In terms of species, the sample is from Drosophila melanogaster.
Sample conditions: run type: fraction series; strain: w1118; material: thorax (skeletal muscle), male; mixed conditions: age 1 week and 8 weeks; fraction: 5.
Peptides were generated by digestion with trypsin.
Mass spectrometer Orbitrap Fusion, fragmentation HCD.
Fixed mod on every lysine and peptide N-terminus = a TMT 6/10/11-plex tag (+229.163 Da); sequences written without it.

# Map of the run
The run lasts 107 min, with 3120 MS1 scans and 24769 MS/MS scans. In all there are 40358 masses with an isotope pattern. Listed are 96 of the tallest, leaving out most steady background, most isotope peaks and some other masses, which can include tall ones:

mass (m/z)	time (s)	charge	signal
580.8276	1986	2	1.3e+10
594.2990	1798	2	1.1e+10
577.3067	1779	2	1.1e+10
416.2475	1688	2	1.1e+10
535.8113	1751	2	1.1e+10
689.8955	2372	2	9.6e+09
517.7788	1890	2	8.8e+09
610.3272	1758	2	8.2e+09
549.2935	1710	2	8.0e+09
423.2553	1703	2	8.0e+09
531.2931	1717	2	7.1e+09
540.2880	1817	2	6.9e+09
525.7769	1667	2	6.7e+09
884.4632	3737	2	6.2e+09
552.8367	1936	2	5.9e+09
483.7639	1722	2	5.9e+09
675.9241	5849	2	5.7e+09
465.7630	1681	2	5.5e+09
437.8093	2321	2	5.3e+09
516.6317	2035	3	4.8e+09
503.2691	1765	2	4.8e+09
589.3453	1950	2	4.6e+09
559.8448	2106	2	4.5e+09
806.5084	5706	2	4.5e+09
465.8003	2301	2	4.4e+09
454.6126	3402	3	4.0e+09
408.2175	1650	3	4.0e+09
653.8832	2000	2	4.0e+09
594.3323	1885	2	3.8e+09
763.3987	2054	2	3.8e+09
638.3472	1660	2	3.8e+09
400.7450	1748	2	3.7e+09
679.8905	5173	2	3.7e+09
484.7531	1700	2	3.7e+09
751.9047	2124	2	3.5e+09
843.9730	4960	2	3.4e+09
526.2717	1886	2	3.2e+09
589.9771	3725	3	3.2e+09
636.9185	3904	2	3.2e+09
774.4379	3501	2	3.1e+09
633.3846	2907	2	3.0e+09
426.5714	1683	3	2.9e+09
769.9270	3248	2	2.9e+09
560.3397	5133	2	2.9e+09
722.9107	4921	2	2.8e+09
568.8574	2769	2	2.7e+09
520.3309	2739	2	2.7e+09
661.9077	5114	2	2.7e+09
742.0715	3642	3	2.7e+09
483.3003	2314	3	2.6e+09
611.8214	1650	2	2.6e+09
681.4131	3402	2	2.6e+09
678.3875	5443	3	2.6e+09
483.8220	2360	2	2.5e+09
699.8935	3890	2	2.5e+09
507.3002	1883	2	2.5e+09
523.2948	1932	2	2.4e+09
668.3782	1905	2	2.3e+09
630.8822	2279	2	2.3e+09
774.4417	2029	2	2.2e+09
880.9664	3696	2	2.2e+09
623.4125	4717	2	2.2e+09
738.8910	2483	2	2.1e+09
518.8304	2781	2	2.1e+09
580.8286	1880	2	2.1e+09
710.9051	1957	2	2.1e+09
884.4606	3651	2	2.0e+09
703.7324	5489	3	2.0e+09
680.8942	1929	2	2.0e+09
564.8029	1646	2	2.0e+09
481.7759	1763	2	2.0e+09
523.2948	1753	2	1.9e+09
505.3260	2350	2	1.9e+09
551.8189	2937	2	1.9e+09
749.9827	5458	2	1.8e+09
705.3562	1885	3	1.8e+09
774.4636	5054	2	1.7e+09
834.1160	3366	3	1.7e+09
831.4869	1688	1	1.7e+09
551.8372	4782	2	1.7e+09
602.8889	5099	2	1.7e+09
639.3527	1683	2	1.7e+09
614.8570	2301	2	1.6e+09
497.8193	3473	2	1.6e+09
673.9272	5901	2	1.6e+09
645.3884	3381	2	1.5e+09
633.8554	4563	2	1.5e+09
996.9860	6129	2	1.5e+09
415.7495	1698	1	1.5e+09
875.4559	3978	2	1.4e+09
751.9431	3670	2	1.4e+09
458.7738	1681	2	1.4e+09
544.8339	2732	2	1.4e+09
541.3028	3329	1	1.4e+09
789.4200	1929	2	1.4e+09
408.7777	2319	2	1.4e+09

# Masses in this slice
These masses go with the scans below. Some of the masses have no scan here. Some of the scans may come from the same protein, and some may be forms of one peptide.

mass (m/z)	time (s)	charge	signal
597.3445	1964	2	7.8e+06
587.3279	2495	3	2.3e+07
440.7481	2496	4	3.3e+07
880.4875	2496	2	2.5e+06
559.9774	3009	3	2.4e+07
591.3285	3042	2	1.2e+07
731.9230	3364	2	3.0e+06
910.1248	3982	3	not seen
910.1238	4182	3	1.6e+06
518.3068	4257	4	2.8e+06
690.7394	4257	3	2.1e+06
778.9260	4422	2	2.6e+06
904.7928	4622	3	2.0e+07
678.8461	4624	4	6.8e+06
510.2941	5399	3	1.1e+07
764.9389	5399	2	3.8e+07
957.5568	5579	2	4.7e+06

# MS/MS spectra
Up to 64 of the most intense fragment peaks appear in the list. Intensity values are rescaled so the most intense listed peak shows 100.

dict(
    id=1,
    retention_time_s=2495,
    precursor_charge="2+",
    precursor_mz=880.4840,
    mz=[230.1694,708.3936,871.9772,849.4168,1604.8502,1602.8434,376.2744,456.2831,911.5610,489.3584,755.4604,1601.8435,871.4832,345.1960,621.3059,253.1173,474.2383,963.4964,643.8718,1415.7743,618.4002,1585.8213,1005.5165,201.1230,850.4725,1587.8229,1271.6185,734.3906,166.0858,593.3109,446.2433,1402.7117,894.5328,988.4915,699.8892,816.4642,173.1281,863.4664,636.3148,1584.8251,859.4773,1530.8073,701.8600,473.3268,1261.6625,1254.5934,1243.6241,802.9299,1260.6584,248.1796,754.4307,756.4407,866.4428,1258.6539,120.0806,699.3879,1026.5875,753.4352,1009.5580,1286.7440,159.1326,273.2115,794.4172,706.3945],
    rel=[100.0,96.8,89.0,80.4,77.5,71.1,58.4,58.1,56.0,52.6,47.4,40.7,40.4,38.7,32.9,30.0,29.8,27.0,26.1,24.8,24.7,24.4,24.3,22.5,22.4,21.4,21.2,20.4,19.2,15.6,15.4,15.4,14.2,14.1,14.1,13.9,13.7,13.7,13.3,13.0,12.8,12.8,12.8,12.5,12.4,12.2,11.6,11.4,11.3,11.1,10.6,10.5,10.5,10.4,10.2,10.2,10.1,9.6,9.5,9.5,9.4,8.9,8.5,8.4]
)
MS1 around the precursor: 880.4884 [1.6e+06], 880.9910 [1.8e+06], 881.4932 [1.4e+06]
Call: DEFIDRHELK [probable, 90%]
Fragment annotation:
ion	m/z
immonium F	120.0806
whole tag	230.1694
b1	345.1960
y1	376.2744
a2	446.2433
y5++	456.2831
b2	474.2383
y2	489.3584
a3	593.3109
y3	618.4002
b3	621.3059
b8++	636.3148
y8++	643.8718
y9-H2O++	699.3879
y9-H2O++ M+1	699.8892
a4	706.3945
y9++	708.3936
b4	734.3906
y4	755.4604
b5	849.4168
prec-H2O++	871.4832
prec-NH3++	871.9772
y5-NH3	894.5328
y5	911.5610
b6-NH3	988.4915
b6	1005.5165
y6-NH3	1009.5580
y6	1026.5875
a8	1243.6241
b8-NH3	1254.5934
b8	1271.6185
y8	1286.7440
y9	1415.7743

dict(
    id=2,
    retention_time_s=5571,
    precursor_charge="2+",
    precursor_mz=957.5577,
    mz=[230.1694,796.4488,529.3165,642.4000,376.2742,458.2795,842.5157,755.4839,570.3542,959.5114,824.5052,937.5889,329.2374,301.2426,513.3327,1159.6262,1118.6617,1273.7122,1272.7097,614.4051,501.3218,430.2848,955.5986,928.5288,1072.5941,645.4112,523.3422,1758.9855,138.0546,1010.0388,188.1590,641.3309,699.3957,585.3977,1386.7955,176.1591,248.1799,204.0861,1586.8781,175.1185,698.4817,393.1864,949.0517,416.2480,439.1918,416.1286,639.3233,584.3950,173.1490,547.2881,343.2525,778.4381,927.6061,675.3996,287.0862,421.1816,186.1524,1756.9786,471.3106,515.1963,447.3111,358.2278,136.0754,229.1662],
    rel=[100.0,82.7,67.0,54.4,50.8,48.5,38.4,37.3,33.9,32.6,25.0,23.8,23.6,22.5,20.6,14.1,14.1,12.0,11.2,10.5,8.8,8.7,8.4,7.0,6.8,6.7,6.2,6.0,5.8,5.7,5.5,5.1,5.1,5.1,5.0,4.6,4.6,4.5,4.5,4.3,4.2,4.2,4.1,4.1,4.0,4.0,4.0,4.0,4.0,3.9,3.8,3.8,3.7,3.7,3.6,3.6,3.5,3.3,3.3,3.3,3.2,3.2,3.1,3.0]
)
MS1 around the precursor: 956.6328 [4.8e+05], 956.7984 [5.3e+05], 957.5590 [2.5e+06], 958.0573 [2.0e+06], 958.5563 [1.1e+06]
Call: VEAILSIYPEGHK [confident, 99%]
Fragment annotation:
ion	m/z
immonium Y	136.0754
whole tag	230.1694
a1	301.2426
b1	329.2374
y1	376.2742
internal PEGH	421.1816
a2	430.2848
b2	458.2795
a3	501.3218
y2	513.3327
b3	529.3165
y3	570.3542
a4	614.4051
b4	642.4000
y4	699.3957
b5	755.4839
y5-H2O	778.4381
y5	796.4488
b6-H2O	824.5052
b6	842.5157
a7	927.6061
b7-H2O	937.5889
b7	955.5986
y6	959.5114
y7	1072.5941
b8	1118.6617
y8	1159.6262
y9	1272.7097
y9 M+1	1273.7122

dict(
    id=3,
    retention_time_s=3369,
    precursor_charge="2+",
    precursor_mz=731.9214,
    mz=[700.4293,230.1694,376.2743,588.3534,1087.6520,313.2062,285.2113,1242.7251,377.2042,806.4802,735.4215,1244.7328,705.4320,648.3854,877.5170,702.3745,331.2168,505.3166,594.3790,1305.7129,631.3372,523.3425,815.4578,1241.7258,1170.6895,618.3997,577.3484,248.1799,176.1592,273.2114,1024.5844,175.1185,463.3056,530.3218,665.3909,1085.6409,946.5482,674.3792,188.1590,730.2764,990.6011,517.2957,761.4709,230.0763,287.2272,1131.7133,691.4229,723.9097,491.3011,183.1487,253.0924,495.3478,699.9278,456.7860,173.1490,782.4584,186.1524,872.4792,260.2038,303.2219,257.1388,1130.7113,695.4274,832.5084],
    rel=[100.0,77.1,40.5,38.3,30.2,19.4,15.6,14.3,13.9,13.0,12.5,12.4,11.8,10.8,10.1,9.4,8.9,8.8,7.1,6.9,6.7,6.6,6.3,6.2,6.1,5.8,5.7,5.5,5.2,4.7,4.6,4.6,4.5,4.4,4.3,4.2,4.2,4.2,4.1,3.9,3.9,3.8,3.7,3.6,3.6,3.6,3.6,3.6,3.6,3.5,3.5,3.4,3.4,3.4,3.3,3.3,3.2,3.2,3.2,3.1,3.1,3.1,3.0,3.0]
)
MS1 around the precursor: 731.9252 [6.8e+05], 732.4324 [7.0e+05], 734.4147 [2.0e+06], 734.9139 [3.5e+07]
Call: TWNAIANSK [confident, 99%]
Fragment annotation:
ion	m/z
whole tag	230.1694
a1	303.2219
b1	331.2168
y1	376.2743
y2	463.3056
b2	517.2957
y3	577.3484
b3	631.3372
y4	648.3854
a4	674.3792
b4	702.3745
y5	761.4709
b5	815.4578
y6	832.5084
y7	946.5482

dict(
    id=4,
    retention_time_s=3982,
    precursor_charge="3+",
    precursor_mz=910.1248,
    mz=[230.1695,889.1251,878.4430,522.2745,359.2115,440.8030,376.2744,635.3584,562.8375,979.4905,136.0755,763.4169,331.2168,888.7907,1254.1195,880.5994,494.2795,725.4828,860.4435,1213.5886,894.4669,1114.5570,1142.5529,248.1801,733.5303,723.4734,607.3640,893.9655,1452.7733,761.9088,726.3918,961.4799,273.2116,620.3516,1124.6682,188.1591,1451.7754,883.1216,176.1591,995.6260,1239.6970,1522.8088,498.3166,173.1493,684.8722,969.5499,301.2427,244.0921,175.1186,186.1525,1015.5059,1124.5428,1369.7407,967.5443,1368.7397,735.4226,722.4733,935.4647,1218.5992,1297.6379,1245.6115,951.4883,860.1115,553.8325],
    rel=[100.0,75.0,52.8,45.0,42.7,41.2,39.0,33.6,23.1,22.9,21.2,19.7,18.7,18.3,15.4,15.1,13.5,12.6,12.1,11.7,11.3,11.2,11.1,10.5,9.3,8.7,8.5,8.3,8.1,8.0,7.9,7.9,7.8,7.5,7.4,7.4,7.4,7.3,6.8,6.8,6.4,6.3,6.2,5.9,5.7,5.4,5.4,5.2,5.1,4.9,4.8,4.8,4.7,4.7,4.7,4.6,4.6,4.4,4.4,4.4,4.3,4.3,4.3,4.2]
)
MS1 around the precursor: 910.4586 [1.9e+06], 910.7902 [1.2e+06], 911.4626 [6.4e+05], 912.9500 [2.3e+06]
Call: EYLQDTYAM[Oxidation]EDEDFKK [confident, 99%]
Fragment annotation:
ion	m/z
immonium Y	136.0755
whole tag	230.1695
internal QD	244.0921
a1	331.2168
b1	359.2115
y1	376.2744
y3++	440.8030
a2	494.2795
y4++	498.3166
b2	522.2745
y5-H2O++	553.8325
y5++	562.8375
a3	607.3640
y6++	620.3516
b3	635.3584
y7++	684.8722
y2	733.5303
a4	735.4226
b4	763.4169
b5	878.4430
y3	880.5994
prec-CH4SO+++	888.7907
b6-H2O	961.4799
b6	979.4905
y4	995.6260
a7	1114.5570
b7-H2O	1124.5428
y5	1124.6682
b7	1142.5529
b8	1213.5886
y6	1239.6970
y7	1368.7397
y7 M+1	1369.7407
y8-CH4SO	1451.7754
y8-CH4SO M+1	1452.7733
y9-CH4SO	1522.8088

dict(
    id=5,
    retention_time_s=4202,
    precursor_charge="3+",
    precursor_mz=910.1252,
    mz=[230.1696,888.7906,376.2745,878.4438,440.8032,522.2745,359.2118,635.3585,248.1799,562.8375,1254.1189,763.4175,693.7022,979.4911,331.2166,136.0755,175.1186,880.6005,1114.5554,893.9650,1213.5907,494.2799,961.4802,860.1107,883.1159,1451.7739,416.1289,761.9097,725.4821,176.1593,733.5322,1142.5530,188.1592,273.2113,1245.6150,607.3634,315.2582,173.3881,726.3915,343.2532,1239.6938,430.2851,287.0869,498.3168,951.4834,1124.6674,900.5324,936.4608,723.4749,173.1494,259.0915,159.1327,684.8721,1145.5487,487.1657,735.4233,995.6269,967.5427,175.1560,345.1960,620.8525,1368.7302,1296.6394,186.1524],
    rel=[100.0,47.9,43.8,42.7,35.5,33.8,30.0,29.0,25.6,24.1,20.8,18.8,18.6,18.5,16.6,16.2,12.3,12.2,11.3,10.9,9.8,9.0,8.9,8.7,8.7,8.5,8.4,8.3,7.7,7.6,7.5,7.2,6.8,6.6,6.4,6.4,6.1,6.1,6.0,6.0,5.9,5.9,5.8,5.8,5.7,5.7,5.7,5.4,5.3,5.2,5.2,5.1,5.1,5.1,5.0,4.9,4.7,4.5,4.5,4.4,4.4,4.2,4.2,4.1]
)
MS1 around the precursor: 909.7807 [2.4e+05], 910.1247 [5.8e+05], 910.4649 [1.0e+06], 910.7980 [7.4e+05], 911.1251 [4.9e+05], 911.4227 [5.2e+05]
The same precursor as scan 4, but 4 min later. Recurring here: that scan's y3++, y4, y4++, y5, y5++, y6, y7 and y7++.
Call: EYLQDTYAM[Oxidation]EDEDFKK [confident, 99%]
Fragment annotation:
ion	m/z
immonium Y	136.0755
whole tag	230.1696
a1	331.2166
b1	359.2118
y1	376.2745
y3++	440.8032
a2	494.2799
y4++	498.3168
b2	522.2745
y5++	562.8375
a3	607.3634
b3	635.3585
y7++	684.8721
y2	733.5322
a4	735.4233
b4	763.4175
b5	878.4438
y3	880.6005
prec-CH4SO+++	888.7906
b6-H2O	961.4802
b6	979.4911
y4	995.6269
a7	1114.5554
y5	1124.6674
b7	1142.5530
b8	1213.5907
y6	1239.6938
y7	1368.7302
y8-CH4SO	1451.7739

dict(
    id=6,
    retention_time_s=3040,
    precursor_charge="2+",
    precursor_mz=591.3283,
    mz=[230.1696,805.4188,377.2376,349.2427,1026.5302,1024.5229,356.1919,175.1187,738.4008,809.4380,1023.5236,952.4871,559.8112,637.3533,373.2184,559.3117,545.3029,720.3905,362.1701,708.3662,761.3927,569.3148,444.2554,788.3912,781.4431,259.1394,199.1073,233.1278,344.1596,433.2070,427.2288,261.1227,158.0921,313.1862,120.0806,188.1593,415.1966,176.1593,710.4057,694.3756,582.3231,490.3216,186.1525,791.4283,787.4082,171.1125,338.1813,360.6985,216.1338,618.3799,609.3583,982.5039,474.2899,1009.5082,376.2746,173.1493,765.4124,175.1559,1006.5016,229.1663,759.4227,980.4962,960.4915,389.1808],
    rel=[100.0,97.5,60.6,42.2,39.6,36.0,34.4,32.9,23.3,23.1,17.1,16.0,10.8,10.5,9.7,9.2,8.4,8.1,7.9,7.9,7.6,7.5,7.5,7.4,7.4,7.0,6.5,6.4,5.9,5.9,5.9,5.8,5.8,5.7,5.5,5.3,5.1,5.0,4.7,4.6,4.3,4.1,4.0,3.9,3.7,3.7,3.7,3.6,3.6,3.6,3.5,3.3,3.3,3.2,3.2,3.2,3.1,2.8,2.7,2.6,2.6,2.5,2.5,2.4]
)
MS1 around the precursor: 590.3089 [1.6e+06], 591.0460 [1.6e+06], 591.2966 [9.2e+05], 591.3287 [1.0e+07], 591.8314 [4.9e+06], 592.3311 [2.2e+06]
Call: FPYTAPTR [confident, 99%]
Fragment annotation:
ion	m/z
immonium F	120.0806
y1-NH3	158.0921
internal PT-CO	171.1125
y1	175.1187
internal PT	199.1073
whole tag	230.1696
internal PY-CO	233.1278
y2-NH3	259.1394
internal PY	261.1227
internal PYT-H2O	344.1596
a1	349.2427
y3-NH3	356.1919
internal PYT	362.1701
y3	373.2184
b1	377.2376
y4-NH3	427.2288
internal PYTA	433.2070
y4	444.2554
b2	474.2899
y5	545.3029
prec-H2O++	582.3231
a3	609.3583
b3	637.3533
y6	708.3662
a4	710.4057
b4-H2O	720.3905
b4	738.4008
a5	781.4431
y7-H2O	787.4082
y7-NH3	788.3912
b5-H2O	791.4283
y7	805.4188
b5	809.4380

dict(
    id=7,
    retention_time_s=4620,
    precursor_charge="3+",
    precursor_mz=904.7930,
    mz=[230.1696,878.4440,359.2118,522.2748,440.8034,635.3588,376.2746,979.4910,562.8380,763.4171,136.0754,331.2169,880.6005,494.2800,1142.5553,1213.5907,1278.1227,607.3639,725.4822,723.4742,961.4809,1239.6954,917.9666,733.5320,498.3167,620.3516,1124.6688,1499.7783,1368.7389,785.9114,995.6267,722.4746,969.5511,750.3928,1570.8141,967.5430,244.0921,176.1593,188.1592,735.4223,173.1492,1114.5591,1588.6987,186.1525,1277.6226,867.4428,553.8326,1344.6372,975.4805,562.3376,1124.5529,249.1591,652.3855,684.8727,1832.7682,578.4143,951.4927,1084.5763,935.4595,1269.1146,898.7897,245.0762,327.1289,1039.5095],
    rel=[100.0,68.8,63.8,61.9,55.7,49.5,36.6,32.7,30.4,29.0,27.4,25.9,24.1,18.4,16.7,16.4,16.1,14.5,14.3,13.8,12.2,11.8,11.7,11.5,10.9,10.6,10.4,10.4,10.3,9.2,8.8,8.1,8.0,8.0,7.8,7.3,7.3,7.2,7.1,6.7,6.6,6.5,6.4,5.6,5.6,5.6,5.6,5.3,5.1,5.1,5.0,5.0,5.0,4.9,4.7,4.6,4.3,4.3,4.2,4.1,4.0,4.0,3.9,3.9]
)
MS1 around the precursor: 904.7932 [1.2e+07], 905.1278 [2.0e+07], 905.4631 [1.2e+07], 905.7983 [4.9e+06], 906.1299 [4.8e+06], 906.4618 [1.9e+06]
Relative to scan 4, the neutral mass is about 16.00 Da lighter. Shared peaks include scan 4's y4, y4++, y5, y5++, y6, y6++, y7 and y7++.
Call: EYLQDTYAMEDEDFKK [confident, 99%]
Fragment annotation:
ion	m/z
immonium Y	136.0754
whole tag	230.1696
internal QD	244.0921
internal ED	245.0762
a1	331.2169
b1	359.2118
y1	376.2746
y3++	440.8034
a2	494.2800
y4++	498.3167
b2	522.2748
y5-H2O++	553.8326
y5++	562.8380
a3	607.3639
y6++	620.3516
b3	635.3588
y7++	684.8727
y2	733.5320
a4	735.4223
y8++	750.3928
b4	763.4171
y9++	785.9114
y10++	867.4428
b5	878.4440
y3	880.6005
prec-H2O+++	898.7897
y11++	917.9666
a6	951.4927
b6-H2O	961.4809
y12++	975.4805
b6	979.4910
y4	995.6267
y13++	1039.5095
a7	1114.5591
b7-H2O	1124.5529
y5	1124.6688
b7	1142.5553
b8	1213.5907
y6	1239.6954
b9	1344.6372
y7	1368.7389
y8	1499.7783
y9	1570.8141
b11	1588.6987
b13	1832.7682

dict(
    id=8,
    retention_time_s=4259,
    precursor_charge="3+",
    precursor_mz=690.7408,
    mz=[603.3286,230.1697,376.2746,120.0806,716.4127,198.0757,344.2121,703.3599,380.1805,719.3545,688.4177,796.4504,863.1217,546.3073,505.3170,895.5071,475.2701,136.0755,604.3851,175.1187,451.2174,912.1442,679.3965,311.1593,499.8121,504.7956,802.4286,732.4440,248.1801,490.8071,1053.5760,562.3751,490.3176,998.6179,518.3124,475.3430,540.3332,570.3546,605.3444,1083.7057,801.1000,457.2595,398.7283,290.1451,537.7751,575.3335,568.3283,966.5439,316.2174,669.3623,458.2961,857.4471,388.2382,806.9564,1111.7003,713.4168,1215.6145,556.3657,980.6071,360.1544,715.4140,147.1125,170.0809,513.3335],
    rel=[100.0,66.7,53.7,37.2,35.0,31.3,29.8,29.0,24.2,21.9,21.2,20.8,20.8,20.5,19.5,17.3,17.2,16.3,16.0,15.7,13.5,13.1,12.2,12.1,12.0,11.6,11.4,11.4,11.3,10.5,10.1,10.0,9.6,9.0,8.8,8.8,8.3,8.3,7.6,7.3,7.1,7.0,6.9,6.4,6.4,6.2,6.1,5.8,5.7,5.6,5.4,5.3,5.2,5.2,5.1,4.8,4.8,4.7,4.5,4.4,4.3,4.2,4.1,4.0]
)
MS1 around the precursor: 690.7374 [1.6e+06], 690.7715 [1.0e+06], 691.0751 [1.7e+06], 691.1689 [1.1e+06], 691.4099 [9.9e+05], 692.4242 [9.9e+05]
Compared with scan 2, the neutral mass is about 156.10 Da heavier. Recurring here: that scan's y1, y2, y3 and y5. Moved by the same mass: that scan's b6 to 998.6179 (b7 here), b7 to 1111.7003 (b8 here).
Call: RVEAILSIYPEGHK [probable, 90%]
Fragment annotation:
ion	m/z
immonium Y	136.0755
whole tag	230.1697
y1	376.2746
y5++	398.7283
b7-H2O++	490.8071
b7++	499.8121
y2	513.3335
y3	570.3546
y5	796.4504
b7-H2O	980.6071
b7	998.6179
a8	1083.7057
b8	1111.7003

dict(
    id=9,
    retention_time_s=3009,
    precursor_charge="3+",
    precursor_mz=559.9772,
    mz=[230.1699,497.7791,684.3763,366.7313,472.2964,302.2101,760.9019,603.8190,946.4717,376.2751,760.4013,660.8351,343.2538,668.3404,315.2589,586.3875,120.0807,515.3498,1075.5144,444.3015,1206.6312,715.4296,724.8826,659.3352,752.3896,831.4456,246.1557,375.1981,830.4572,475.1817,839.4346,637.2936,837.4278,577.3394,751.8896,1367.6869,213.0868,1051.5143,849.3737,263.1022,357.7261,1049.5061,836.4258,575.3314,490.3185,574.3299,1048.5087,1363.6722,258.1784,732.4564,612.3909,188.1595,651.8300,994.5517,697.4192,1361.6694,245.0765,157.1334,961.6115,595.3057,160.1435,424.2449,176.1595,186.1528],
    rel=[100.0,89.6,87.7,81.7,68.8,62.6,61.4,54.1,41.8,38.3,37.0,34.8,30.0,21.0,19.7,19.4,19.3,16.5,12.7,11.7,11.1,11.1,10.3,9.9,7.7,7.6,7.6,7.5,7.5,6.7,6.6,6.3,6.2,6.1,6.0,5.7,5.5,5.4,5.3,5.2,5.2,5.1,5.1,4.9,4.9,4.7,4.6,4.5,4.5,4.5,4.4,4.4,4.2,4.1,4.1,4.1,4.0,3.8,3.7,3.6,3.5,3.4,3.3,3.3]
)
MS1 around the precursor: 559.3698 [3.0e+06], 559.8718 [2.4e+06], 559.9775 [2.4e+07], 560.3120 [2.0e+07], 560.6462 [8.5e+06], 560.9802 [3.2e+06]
Call: IEPDFDEARK [confident, 99%]
Fragment annotation:
ion	m/z
immonium F	120.0807
internal PD	213.0868
whole tag	230.1699
internal DE	245.0765
y2-NH3++	258.1784
internal DF	263.1022
y3++	302.2101
a1	315.2589
b1	343.2538
y4-H2O++	357.7261
y4++	366.7313
y1	376.2751
y5++	424.2449
a2	444.3015
b2	472.2964
internal PDFD	475.1817
y6++	497.7791
y2-NH3	515.3498
y3-NH3	586.3875
y8-NH3++	595.3057
y8++	603.8190
b9++	651.8300
y9-H2O++	659.3352
y9++	668.3404
b4	684.3763
y4-NH3	715.4296
y4	732.4564
y5-NH3	830.4572
b5	831.4456
b6	946.4717
y6	994.5517
b7	1075.5144
y8	1206.6312

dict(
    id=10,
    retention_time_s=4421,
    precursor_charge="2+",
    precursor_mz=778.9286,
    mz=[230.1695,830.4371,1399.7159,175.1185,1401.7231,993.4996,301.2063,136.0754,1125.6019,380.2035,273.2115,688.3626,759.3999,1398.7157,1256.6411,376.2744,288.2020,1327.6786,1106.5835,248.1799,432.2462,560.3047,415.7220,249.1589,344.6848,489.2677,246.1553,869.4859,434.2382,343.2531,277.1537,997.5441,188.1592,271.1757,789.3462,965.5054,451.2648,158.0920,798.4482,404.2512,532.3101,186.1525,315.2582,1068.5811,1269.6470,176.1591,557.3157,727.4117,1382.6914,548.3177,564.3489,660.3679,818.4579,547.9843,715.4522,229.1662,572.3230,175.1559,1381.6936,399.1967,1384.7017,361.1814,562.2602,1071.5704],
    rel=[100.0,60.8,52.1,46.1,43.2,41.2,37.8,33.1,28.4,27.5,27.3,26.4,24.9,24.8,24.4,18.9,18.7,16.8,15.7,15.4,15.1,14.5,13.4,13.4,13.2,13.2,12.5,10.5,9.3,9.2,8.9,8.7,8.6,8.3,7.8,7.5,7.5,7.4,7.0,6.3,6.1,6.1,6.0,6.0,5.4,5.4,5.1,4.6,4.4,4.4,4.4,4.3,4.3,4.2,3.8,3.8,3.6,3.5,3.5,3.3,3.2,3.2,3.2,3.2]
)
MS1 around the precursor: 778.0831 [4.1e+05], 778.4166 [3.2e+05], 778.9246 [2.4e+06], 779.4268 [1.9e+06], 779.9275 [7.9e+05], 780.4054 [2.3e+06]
Call: AMGAQAAYIYIR [confident, 99%]
Fragment annotation:
ion	m/z
immonium Y	136.0754
y1-NH3	158.0920
y1	175.1185
whole tag	230.1695
internal YI-CO	249.1589
y2-NH3	271.1757
a1	273.2115
internal YI	277.1537
y2	288.2020
b1	301.2063
a2	404.2512
b2	432.2462
y3-NH3	434.2382
y3	451.2648
b3	489.2677
a4	532.3101
b4	560.3047
y4	564.3489
a5	660.3679
b5	688.3626
y5	727.4117
b6	759.3999
y6	798.4482
b7	830.4371
y7	869.4859
a8	965.5054
b8	993.4996
y8	997.5441
y9	1068.5811
b9	1106.5835
y10	1125.6019
y11	1256.6411
b10	1269.6470

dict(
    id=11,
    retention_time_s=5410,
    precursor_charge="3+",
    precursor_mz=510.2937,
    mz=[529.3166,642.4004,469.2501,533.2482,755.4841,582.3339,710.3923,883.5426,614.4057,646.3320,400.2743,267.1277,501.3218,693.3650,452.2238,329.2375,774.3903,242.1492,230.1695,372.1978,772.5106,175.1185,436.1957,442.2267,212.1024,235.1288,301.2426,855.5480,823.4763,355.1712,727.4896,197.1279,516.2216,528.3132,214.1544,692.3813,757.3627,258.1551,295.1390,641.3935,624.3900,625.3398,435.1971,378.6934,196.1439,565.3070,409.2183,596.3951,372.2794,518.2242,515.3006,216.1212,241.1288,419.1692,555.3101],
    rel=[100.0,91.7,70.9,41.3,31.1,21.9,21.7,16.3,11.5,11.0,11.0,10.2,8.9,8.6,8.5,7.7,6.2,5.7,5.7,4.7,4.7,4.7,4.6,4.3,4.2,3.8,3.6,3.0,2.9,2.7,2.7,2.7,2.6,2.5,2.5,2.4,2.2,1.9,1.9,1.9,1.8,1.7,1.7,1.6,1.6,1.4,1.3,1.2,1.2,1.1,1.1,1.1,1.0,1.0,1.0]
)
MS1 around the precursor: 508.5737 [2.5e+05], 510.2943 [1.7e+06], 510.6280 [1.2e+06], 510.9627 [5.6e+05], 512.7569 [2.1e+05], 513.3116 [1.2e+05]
Call: VAEILQLPNM[Oxidation]R [confident, 99%]
Fragment annotation:
ion	m/z
y1	175.1185
internal PN	212.1024
internal LQ-CO	214.1544
whole tag	230.1695
y4-CH4SO++	235.1288
internal LQ	242.1492
y2-CH4SO	258.1551
y4++	267.1277
a1	301.2426
b1	329.2375
y3-CH4SO	372.1978
a2	372.2794
b2	400.2743
y3-NH3	419.1692
y3	436.1957
y4-CH4SO	469.2501
a3	501.3218
y4-NH3	516.2216
b3	529.3166
y4	533.2482
y9++	565.3070
y5-CH4SO	582.3339
a4	614.4057
b4-H2O	624.3900
b4	642.4004
y5	646.3320
y6-CH4SO	710.3923
a5	727.4896
b5	755.4841
y6-NH3	757.3627
y6	774.3903
y7-CH4SO	823.4763
a6	855.5480
b6	883.5426

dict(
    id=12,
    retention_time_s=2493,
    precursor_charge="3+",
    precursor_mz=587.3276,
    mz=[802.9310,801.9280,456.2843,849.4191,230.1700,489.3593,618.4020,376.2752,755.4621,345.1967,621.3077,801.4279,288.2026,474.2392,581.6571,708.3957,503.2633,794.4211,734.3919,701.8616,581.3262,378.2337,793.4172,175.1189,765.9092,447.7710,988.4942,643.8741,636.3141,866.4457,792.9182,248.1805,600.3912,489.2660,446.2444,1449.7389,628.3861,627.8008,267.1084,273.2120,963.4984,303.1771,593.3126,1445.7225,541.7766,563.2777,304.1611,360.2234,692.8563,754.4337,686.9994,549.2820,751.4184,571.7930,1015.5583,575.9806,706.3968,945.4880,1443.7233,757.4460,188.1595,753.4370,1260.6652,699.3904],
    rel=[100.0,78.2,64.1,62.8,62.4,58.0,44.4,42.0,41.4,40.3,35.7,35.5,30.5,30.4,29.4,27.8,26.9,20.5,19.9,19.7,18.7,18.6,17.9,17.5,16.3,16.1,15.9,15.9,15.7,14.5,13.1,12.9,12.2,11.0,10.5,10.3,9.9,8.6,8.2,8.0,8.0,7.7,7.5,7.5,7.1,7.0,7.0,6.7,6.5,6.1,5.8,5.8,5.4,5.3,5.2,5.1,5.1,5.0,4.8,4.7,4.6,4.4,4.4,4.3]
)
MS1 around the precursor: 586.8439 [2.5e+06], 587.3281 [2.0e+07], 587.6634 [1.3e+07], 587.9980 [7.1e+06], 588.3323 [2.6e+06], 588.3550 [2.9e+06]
The same neutral mass as scan 1, in a different charge state and at about the same time. Recurring here: scan 1's b8++, y1, y2, y3, y4, y5++, y8++ and y9++.
Call: DEFIDRHELK [confident, 99%]
Fragment annotation:
ion	m/z
whole tag	230.1700
internal HE	267.1084
b1	345.1967
y1	376.2752
y4++	378.2337
a2	446.2444
y5-NH3++	447.7710
y5++	456.2843
b2	474.2392
y2	489.3593
b6++	503.2633
b7-NH3++	563.2777
b7++	571.7930
prec-H2O+++	581.3262
prec-NH3+++	581.6571
a3	593.3126
y3-H2O	600.3912
y3	618.4020
b3	621.3077
b8-NH3++	627.8008
b8++	636.3141
y8++	643.8741
b9++	692.8563
y9-H2O++	699.3904
a4	706.3968
y9++	708.3957
b4	734.3919
y4	755.4621
b5	849.4191
b6-NH3	988.4942

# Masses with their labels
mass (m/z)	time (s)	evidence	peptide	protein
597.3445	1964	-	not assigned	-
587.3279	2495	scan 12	DEFIDRHELK	Reticulocalbin-3 (Q7K1W8)
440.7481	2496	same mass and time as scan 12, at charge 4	DEFIDRHELK	Reticulocalbin-3 (Q7K1W8)
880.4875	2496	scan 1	DEFIDRHELK	Reticulocalbin-3 (Q7K1W8)
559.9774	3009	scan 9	IEPDFDEARK	Eps-15
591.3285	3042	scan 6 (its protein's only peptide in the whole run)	FPYTAPTR	RpL14 (rests on one peptide)
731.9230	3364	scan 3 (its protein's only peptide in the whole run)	TWNAIANSK	tyf (rests on one peptide)
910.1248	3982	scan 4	EYLQDTYAM[Oxidation]EDEDFKK	Reticulocalbin-3 (Q7K1W8)
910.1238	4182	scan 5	EYLQDTYAM[Oxidation]EDEDFKK	Reticulocalbin-3 (Q7K1W8)
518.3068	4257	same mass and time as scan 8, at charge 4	RVEAILSIYPEGHK	ND-24
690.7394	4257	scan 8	RVEAILSIYPEGHK	ND-24
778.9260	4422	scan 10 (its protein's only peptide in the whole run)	AMGAQAAYIYIR	ND-51 (rests on one peptide)
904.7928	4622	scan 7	EYLQDTYAMEDEDFKK	Reticulocalbin-3 (Q7K1W8)
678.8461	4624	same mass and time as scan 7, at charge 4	EYLQDTYAMEDEDFKK	Reticulocalbin-3 (Q7K1W8)
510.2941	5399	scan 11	VAEILQLPNM[Oxidation]R	ND-24
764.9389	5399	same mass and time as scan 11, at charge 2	VAEILQLPNM[Oxidation]R	ND-24
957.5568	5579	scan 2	VEAILSIYPEGHK	ND-24

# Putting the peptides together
- Scans 1, 4, 5, 7 and 12: 2 peptides of Reticulocalbin-3 (CG9112, Q7K1W8). These scans cover residues 107-116 and 150-165 of its 342 residues.
- Scans 2, 8 and 11: 3 peptides of GH08937p (ND-24, Q7JYN2). These scans cover residues 82-95 and 121-131 of its 269 residues.